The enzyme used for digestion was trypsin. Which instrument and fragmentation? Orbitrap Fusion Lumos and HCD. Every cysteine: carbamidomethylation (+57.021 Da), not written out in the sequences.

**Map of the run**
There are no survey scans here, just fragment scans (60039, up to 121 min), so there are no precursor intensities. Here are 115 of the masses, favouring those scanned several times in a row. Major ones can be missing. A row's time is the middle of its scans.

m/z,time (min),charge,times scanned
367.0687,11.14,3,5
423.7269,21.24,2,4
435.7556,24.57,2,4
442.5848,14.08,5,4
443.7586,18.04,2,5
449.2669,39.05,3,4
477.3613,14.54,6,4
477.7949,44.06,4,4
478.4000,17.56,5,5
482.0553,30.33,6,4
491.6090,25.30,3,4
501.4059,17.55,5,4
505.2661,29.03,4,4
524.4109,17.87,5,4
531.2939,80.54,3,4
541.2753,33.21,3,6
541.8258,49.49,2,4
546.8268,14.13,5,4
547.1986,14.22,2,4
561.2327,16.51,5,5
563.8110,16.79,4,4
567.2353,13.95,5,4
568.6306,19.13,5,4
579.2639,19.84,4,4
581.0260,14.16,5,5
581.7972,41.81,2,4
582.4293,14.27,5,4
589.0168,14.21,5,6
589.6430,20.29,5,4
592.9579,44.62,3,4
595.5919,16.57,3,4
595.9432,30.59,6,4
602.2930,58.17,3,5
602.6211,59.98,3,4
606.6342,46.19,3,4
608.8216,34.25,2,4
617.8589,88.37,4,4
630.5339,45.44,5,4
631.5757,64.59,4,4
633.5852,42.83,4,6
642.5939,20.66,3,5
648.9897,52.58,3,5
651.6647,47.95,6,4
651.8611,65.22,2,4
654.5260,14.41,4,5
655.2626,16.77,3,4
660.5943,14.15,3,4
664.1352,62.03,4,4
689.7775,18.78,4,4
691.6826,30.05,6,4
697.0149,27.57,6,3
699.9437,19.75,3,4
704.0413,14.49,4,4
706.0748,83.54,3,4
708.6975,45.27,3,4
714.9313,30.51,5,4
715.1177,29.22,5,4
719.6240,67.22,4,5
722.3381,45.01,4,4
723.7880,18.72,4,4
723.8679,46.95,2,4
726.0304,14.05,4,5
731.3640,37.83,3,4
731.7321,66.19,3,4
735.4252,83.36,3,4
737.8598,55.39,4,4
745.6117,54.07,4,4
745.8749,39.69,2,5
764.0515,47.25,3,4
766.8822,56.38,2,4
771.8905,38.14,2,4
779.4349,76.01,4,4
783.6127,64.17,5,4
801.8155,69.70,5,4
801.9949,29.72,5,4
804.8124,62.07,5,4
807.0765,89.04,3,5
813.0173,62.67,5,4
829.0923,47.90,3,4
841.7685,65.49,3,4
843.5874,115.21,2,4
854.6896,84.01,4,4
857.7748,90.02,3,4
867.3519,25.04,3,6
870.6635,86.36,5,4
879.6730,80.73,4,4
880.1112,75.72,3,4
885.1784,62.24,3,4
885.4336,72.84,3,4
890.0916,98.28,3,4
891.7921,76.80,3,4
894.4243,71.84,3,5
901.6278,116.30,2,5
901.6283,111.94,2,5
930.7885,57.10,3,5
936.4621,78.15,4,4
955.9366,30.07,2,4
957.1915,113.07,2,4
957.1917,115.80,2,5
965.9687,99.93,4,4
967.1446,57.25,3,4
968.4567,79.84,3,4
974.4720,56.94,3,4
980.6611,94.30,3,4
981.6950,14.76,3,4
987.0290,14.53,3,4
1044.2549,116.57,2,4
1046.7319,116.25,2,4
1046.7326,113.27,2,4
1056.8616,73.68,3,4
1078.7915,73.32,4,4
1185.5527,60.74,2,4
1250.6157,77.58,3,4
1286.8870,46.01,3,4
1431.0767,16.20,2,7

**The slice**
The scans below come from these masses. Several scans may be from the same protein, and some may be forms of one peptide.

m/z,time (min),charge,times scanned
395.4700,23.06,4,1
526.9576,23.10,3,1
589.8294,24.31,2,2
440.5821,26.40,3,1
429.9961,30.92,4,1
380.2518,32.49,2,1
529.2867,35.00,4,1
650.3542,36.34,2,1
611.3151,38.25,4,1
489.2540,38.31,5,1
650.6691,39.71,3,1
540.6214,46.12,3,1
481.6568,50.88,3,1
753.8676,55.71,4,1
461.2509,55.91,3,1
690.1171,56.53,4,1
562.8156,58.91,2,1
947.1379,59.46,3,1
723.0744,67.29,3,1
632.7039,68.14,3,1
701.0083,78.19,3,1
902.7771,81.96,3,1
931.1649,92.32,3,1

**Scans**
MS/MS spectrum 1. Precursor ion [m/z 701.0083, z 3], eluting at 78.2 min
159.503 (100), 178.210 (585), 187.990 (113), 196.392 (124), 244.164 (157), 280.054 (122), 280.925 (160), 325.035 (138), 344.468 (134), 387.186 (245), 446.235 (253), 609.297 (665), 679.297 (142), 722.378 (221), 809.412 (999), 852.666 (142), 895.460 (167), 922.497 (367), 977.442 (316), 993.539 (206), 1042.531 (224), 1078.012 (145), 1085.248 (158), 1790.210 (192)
Fragment assignments: 387.186 int SIAD, 446.235 y4, 609.297 y5, 722.378 y6, 809.412 y7, 922.497 y8, 977.442 b9, 993.539 y9
Assignment: QYAPMSIADMALSLYAAER [fairly high]

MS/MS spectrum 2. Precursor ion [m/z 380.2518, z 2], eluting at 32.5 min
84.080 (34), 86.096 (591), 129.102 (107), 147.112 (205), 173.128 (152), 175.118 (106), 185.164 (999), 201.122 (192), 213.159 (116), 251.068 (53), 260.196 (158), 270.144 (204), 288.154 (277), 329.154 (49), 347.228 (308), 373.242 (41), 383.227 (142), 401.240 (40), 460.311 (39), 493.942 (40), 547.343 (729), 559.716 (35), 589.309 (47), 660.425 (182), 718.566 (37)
Fragment assignments: 84.080 K-NH3 immonium, 86.096 L/I immonium, 129.102 y1-H2O, 147.112 y1, 173.128 int IS-CO, 185.164 a2, 201.122 int IS, 213.159 b2, 260.196 y2, 270.144 int SLS-H2O, 288.154 int SLS, 347.228 y3, 401.240 int ISLS, 460.311 y4, 547.343 y5, 660.425 y6
Assignment: VISLSIK [high]

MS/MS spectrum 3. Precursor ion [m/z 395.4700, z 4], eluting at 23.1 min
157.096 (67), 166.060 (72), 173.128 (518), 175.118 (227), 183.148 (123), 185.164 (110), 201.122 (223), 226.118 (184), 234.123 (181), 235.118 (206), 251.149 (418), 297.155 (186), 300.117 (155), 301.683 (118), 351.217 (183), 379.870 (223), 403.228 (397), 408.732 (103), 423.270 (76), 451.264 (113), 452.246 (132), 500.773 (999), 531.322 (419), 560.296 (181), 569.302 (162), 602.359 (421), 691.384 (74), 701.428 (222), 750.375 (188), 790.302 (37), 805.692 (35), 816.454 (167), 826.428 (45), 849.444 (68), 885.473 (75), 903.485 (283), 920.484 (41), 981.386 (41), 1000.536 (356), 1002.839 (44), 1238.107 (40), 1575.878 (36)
Fragment assignments: 173.128 int SL-CO, 175.118 y1, 201.122 int SL, 235.118 int HP, 251.149 int LH, 300.117 int PSD, 301.683 y5 2+, 351.217 y6 2+, 379.870 y10 3+, 403.228 y3, 408.732 y7 2+, 451.264 int SLLH, 452.246 y8 2+, 500.773 y9 2+, 531.322 y4, 560.296 y10-H2O 2+, 569.302 y10 2+, 602.359 y5, 701.428 y6, 816.454 y7, 885.473 y8-H2O, 903.485 y8, 1000.536 y9
Assignment: GASLLHPSDVAKVER [high]

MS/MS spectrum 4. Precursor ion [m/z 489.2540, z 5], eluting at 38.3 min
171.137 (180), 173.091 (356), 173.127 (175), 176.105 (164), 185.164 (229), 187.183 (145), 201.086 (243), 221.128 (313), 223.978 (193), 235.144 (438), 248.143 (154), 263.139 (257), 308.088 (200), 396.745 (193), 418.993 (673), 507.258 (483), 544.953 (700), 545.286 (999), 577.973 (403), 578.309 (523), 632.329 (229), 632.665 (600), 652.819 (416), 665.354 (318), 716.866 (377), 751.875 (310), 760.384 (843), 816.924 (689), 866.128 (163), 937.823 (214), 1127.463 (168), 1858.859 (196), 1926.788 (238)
Fragment assignments: 173.091 int TA, 201.086 int AE, 221.128 y3 2+, 235.144 int VY-CO, 263.139 int VY, 507.258 y13 3+, 544.953 y14 3+, 545.286 y14 3+ iso1, 577.973 y15 3+, 578.309 y15 3+ iso1, 632.329 y16 3+, 652.819 y11 2+, 665.354 y17 3+, 716.866 y12 2+, 751.875 y13-NH3 2+, 760.384 y13 2+, 816.924 y14 2+
Assignment: FTAEVYVLSKEEGGRHTPFFK [fairly high]

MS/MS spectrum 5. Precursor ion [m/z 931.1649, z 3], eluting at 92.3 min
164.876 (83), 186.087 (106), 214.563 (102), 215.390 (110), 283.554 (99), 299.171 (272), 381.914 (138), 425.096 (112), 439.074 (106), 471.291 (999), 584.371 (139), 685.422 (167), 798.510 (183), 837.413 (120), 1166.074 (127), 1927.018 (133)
Fragment assignments: 186.087 b2, 299.171 b3, 471.291 y5, 584.371 y6, 685.422 y7, 798.510 y8, 837.413 b8-NH3
Assignment: NALEQLGQIVADQLENGAEITLPGIGK [low]

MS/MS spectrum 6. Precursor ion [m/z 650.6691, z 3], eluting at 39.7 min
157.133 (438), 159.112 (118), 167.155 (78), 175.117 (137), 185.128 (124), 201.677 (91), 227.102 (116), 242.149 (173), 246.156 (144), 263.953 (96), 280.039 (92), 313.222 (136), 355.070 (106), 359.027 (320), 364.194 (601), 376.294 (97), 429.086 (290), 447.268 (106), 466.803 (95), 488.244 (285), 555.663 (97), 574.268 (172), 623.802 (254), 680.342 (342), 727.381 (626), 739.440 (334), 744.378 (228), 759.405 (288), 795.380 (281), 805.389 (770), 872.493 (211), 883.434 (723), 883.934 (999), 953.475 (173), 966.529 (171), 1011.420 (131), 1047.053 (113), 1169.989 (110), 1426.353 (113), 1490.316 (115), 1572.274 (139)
Fragment assignments: 175.117 y1, 246.156 y2, 488.244 y8 2+, 574.268 y10 2+, 623.802 y11 2+, 680.342 y12 2+, 759.405 y6
Assignment: AVGVTYLVGDSEERVEAR [fairly high]

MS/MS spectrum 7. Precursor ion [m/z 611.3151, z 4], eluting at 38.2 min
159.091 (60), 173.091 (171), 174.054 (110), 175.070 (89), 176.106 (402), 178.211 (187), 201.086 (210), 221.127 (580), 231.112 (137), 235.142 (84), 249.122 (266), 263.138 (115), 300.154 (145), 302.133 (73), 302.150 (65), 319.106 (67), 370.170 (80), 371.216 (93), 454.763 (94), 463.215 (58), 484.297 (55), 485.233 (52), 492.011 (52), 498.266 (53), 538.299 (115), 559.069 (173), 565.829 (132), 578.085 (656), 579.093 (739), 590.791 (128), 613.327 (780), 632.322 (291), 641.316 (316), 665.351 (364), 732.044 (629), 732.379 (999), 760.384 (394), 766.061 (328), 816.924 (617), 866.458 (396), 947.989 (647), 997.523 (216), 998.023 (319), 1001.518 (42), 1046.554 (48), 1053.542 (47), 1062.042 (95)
The same neutral mass as scan 4, in a different charge state and at about the same time. Recurring here: that scan's y3 2+, y13 2+, y14 2+ and y17 3+.
Fragment assignments: 173.091 int TA, 201.086 int AE, 221.127 y3 2+, 231.112 b2-H2O, 235.142 int VY-CO, 249.122 b2, 263.138 int VY, 300.154 int AEV, 302.133 int TAE, 302.150 b3-H2O, 463.215 int AEVY, 538.299 y4, 665.351 y17 3+, 732.044 y19 3+, 732.379 y19 3+ iso1, 760.384 y13 2+, 816.924 y14 2+, 866.458 y15 2+, 947.989 y16 2+, 997.523 y17 2+, 998.023 y17 2+ iso1, 1046.554 y9, 1062.042 y18 2+
Assignment: FTAEVYVLSKEEGGRHTPFFK [high]

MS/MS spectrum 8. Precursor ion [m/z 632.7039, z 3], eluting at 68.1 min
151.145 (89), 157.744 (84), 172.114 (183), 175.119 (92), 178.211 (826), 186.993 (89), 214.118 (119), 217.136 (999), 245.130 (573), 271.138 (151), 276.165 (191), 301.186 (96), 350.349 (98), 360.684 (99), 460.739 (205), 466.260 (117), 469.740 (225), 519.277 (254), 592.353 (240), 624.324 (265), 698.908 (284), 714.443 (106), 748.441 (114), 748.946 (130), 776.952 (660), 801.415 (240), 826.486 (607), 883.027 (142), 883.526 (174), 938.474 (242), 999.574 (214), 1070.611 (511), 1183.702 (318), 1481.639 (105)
Fragment assignments: 214.118 int VN, 217.136 a2, 245.130 b2, 271.138 int GVN, 301.186 y3, 592.353 y12 2+, 698.908 y14 2+, 714.443 y7, 748.441 y15 2+, 748.946 y15 2+ iso1, 776.952 y16 2+, 826.486 b8, 883.027 y18 2+, 883.526 y18 2+ iso1, 999.574 y10, 1070.611 y11, 1183.702 y12
Assignment: MLVGVNVLADAVKATLGPK [high]

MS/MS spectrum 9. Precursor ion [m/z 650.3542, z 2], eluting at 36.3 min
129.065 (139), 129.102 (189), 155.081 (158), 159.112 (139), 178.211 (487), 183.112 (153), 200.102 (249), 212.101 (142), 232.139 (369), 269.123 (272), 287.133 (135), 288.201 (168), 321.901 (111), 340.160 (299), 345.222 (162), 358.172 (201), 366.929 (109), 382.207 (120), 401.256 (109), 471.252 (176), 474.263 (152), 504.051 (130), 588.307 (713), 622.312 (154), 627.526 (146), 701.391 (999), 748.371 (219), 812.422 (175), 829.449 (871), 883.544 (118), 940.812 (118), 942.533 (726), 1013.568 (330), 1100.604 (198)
Fragment assignments: 129.065 b2, 200.102 b3, 232.139 y2, 269.123 b4-H2O, 287.133 b4, 340.160 b5-H2O, 345.222 y3, 358.172 b5, 471.252 b6, 474.263 y4, 588.307 y5, 701.391 y6, 812.422 y7-NH3, 829.449 y7, 942.533 y8, 1013.568 y9, 1100.604 y10
Assignment: GAASALQLNEIGR [high]

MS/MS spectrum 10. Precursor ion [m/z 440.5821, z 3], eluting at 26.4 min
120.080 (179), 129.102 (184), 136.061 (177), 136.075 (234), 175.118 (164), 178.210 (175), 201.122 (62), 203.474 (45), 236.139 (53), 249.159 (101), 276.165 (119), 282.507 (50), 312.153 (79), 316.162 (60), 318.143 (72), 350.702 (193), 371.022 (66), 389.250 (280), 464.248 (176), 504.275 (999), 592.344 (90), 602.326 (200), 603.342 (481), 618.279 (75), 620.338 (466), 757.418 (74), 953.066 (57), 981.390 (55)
Fragment assignments: 120.080 F immonium, 175.118 y1, 276.165 y2, 389.250 y3, 504.275 b4
Assignment: KVEFQDAIITR [medium]

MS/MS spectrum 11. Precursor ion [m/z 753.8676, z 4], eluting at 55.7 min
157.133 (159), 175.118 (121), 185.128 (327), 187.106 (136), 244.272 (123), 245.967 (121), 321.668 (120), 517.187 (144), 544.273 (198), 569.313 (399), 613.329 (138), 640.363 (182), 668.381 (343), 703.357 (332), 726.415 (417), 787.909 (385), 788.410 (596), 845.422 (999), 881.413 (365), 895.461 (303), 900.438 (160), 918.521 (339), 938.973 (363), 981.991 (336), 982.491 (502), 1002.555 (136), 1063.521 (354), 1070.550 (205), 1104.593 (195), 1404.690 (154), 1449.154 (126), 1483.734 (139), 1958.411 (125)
Fragment assignments: 157.133 a2, 175.118 y1, 185.128 b2, 187.106 int VS, 569.313 y5, 668.381 y6, 787.909 y14 2+, 788.410 y14 2+ iso1, 845.422 y15 2+, 881.413 y23 3+, 918.521 y8, 1104.593 y9
Assignment: IAVSPM(+15.99)CQYSAVDGLANDWHLVHLGSR [fairly high]

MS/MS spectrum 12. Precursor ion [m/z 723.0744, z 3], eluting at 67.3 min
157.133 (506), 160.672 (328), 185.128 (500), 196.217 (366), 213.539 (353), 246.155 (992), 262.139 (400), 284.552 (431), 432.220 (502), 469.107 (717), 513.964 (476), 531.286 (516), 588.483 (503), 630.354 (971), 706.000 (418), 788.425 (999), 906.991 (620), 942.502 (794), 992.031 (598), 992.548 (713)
Fragment assignments: 157.133 a2, 185.128 b2, 246.155 y2, 432.220 y4, 531.286 y5, 630.354 y6, 788.425 y8, 906.991 y18 2+, 942.502 y19 2+
Assignment: AIVAEVNEAAKVALSAVVADAR [fairly high]

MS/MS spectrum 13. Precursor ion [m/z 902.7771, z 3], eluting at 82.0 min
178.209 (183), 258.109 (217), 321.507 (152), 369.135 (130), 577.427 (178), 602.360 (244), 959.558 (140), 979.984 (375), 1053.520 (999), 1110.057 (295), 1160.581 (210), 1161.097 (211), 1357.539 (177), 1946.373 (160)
Fragment assignments: 258.109 b3, 369.135 b4-H2O, 602.360 y6, 979.984 y17 2+, 1053.520 y18 2+, 1110.057 y19 2+, 1160.581 y20 2+
Assignment: DAAETLFNNLFFSAERYDLSAVGR [fairly high]

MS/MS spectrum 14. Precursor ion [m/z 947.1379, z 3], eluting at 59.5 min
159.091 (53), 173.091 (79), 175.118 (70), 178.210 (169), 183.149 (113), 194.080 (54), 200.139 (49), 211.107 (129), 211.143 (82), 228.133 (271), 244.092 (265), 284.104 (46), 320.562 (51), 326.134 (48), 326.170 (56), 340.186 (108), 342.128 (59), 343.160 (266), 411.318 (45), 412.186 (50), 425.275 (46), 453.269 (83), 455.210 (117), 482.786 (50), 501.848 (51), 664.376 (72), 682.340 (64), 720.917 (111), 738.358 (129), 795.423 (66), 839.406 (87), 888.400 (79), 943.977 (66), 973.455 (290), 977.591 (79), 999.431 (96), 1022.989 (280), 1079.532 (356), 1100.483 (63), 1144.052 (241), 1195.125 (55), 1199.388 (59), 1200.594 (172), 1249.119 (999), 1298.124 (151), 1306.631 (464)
Fragment assignments: 175.118 y1, 183.149 int PL-CO, 200.139 a2, 211.107 b2-NH3, 211.143 int PL, 228.133 b2, 244.092 int QD, 326.134 b3-NH3, 326.170 int DPL, 340.186 int PLE, 343.160 b3, 453.269 int PLEI, 455.210 int DPLE, 682.340 b6, 738.358 y6, 795.423 b7, 839.406 y7, 888.400 y15 2+, 973.455 y17 2+, 999.431 y8, 1022.989 y18 2+, 1079.532 y19 2+, 1100.483 y9, 1144.052 y20 2+, 1200.594 y21 2+, 1249.119 y22 2+, 1298.124 y23-NH3 2+, 1306.631 y23 2+
Assignment: VQDPLEIVGLRDTTTTTCTGVEMFR [high]

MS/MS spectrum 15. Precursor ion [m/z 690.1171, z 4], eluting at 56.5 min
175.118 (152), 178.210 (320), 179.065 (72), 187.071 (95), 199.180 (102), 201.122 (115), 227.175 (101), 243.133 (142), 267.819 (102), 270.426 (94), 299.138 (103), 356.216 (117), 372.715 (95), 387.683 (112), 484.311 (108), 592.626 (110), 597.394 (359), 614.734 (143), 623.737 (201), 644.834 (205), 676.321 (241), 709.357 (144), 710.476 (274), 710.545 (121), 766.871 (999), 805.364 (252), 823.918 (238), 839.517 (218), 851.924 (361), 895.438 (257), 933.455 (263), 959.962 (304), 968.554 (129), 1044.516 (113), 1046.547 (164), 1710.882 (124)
Fragment assignments: 175.118 y1, 187.071 int EG, 199.180 int LI-CO, 227.175 int LI, 243.133 int IE, 356.216 int LIE, 484.311 b4, 597.394 b5, 644.834 y11 2+, 676.321 y6, 709.357 y12 2+, 710.476 b6, 766.871 y13 2+, 805.364 y7, 839.517 b7, 851.924 y15 2+, 895.438 y16 2+, 933.455 y8, 959.962 y17 2+, 968.554 b8, 1046.547 y9
Assignment: KLIELLEESGIDELEIKEGEESVR [high]

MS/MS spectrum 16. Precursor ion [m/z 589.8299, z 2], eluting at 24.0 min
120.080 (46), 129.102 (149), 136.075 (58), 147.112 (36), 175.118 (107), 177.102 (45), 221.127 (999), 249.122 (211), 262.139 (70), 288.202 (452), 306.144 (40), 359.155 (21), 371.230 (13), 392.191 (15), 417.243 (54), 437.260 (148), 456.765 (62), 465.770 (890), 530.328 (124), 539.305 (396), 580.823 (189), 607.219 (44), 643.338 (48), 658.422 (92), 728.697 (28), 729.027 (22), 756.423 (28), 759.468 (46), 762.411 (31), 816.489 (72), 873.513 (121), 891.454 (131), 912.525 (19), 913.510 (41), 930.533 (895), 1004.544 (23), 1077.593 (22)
Fragment assignments: 136.075 Y immonium, 175.118 y1, 288.202 y2, 371.230 y6-H2O 2+, 392.191 a3, 417.243 y3, 580.823 prec-H2O 2+, 759.468 y6, 762.411 b6, 891.454 b7, 1004.544 b8
Assignment: YQQLTKELR [very low]

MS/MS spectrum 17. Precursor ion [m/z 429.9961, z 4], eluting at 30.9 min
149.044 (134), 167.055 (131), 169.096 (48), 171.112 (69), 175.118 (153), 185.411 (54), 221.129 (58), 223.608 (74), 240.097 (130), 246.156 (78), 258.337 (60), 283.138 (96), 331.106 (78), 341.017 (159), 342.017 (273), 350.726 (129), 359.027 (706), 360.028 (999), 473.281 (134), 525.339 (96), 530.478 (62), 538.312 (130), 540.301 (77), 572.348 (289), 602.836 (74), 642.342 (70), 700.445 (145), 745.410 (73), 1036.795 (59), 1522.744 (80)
Fragment assignments: 175.118 y1, 246.156 y2, 350.726 y6 2+, 473.281 y4, 538.312 y9 2+, 572.348 y5, 602.836 y10 2+, 642.342 b6, 700.445 y6
Assignment: VGDKIEVFEKVQVAR [high]

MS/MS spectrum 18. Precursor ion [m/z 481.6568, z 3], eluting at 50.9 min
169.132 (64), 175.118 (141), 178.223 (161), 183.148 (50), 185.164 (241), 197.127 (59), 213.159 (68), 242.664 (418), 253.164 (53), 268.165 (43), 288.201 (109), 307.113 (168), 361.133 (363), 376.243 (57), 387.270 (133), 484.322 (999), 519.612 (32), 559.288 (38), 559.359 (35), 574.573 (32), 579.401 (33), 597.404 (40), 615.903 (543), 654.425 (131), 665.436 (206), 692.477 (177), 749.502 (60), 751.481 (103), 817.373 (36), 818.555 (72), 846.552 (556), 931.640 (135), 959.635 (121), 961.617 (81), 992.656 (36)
Fragment assignments: 169.132 int PV-CO, 175.118 y1, 185.164 a2, 197.127 int PV, 213.159 b2, 242.664 y4 2+, 268.165 int LPG, 288.201 y2, 376.243 y7 2+, 387.270 y3, 484.322 y4, 559.359 y10 2+, 597.404 y5, 615.903 y11 2+, 654.425 y6, 665.436 y12 2+, 692.477 b6, 751.481 y7, 818.555 a8, 846.552 b8, 931.640 a9, 959.635 b9, 961.617 y9
Assignment: LVLRPLPGLPVIR [high]

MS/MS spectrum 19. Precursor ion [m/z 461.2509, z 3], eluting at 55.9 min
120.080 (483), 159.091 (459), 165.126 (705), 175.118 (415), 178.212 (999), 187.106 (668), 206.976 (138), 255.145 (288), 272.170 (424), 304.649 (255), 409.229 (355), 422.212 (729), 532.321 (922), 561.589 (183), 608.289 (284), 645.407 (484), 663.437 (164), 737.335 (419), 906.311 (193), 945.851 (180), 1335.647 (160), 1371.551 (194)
Fragment assignments: 120.080 F immonium, 159.091 W immonium, 175.118 y1, 255.145 y2-NH3, 272.170 y2, 304.649 b6 2+, 422.212 b5, 532.321 y4, 608.289 b6, 645.407 y5, 737.335 b7
Assignment: HGAGVWELFIPR [high]

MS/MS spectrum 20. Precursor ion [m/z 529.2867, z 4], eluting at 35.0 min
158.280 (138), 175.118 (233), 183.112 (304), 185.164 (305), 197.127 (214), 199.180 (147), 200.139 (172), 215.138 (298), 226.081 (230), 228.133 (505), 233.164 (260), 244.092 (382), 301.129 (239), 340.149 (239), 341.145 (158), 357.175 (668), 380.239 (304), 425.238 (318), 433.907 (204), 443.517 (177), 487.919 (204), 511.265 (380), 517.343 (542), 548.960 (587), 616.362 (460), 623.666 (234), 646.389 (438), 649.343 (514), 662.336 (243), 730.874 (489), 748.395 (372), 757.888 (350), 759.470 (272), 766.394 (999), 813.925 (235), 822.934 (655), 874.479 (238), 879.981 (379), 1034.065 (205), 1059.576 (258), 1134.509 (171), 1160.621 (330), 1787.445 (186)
Fragment assignments: 175.118 y1, 197.127 int TI-H2O, 200.139 a2, 215.138 int TI, 226.081 int NE-H2O, 228.133 b2, 244.092 int NE, 301.129 int YH, 340.149 b3-NH3, 357.175 b3, 380.239 y6 2+, 511.265 y13 3+, 517.343 y4, 548.960 y14 3+, 646.389 y5, 649.343 y11 2+, 730.874 y12 2+, 757.888 y13-NH3 2+, 759.470 y6, 766.394 y13 2+, 813.925 y14-H2O 2+, 822.934 y14 2+, 1059.576 y9, 1160.621 y10
Assignment: LNELLAYHTGQDLETIKR [high]

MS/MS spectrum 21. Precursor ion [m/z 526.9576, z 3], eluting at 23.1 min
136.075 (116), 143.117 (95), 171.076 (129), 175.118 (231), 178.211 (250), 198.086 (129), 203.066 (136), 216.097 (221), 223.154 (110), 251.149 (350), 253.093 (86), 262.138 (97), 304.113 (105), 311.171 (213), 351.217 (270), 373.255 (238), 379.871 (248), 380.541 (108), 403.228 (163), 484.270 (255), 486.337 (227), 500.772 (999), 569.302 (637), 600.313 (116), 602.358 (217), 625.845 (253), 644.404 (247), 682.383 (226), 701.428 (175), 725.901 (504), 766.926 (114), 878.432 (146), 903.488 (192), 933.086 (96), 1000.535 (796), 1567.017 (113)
The same neutral mass as scan 3, at another charge and at about the same time. Recurring here: that scan's y3, y5, y6, y6 2+, y8, y9, y9 2+ and y10 2+.
Fragment assignments: 175.118 y1, 198.086 b3-H2O, 203.066 int SD, 216.097 b3, 223.154 int LH-CO, 251.149 int LH, 311.171 b4-H2O, 351.217 y6 2+, 403.228 y3, 484.270 y13 3+, 500.772 y9 2+, 569.302 y10 2+, 602.358 y5, 625.845 y11 2+, 682.383 y12 2+, 701.428 y6, 725.901 y13 2+, 878.432 b9, 903.488 y8, 1000.535 y9
Assignment: GASLLHPSDVAKVER [high]

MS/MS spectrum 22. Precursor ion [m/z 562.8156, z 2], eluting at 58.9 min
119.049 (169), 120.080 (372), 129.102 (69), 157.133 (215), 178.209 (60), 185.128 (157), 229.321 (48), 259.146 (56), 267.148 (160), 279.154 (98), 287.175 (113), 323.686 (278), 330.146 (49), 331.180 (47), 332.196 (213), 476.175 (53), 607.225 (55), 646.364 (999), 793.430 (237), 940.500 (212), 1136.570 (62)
Fragment assignments: 120.080 F immonium, 157.133 a2, 185.128 b2, 323.686 y5 2+, 332.196 b3, 646.364 y5, 793.430 y6, 940.500 y7
Assignment: ALFFPQFVR [fairly high]

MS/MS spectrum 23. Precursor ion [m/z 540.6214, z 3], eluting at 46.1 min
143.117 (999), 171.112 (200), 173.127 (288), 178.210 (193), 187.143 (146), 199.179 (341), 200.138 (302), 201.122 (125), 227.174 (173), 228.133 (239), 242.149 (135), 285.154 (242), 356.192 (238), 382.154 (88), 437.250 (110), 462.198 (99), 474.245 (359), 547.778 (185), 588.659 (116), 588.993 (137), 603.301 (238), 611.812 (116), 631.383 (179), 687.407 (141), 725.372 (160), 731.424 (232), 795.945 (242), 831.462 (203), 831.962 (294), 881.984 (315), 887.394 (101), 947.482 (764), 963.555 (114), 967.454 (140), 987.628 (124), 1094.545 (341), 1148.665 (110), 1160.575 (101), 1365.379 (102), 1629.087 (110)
Fragment assignments: 143.117 a2, 171.112 b2, 200.138 int LN-CO, 228.133 int LN, 242.149 int LQ, 285.154 b3, 356.192 int NLQ, 474.245 y8 2+, 547.778 y9 2+, 603.301 y10-NH3 2+, 611.812 y10 2+, 725.372 y12 2+, 947.482 y8, 1094.545 y9
Assignment: GLNLQFPMSDELKK [fairly high]

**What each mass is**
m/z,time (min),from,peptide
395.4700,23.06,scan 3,GASLLHPSDVAKVER
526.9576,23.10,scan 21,GASLLHPSDVAKVER
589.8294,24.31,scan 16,YQQLTKELR (only a guess)
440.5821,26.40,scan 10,KVEFQDAIITR (uncertain)
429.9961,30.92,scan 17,VGDKIEVFEKVQVAR
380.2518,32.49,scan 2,VISLSIK
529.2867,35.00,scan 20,LNELLAYHTGQDLETIKR
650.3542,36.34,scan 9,GAASALQLNEIGR
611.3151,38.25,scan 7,FTAEVYVLSKEEGGRHTPFFK
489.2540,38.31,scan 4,FTAEVYVLSKEEGGRHTPFFK
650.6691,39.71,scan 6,AVGVTYLVGDSEERVEAR
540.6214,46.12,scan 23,GLNLQFPMSDELKK
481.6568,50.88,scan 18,LVLRPLPGLPVIR
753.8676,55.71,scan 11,IAVSPM(+15.99)CQYSAVDGLANDWHLVHLGSR
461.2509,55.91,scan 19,HGAGVWELFIPR
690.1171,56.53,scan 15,KLIELLEESGIDELEIKEGEESVR
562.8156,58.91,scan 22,ALFFPQFVR
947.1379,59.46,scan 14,VQDPLEIVGLRDTTTTTCTGVEMFR
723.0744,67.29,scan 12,AIVAEVNEAAKVALSAVVADAR
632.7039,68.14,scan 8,MLVGVNVLADAVKATLGPK
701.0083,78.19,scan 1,QYAPMSIADMALSLYAAER
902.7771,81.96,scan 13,DAAETLFNNLFFSAERYDLSAVGR
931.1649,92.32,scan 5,NALEQLGQIVADQLENGAEITLPGIGK (uncertain)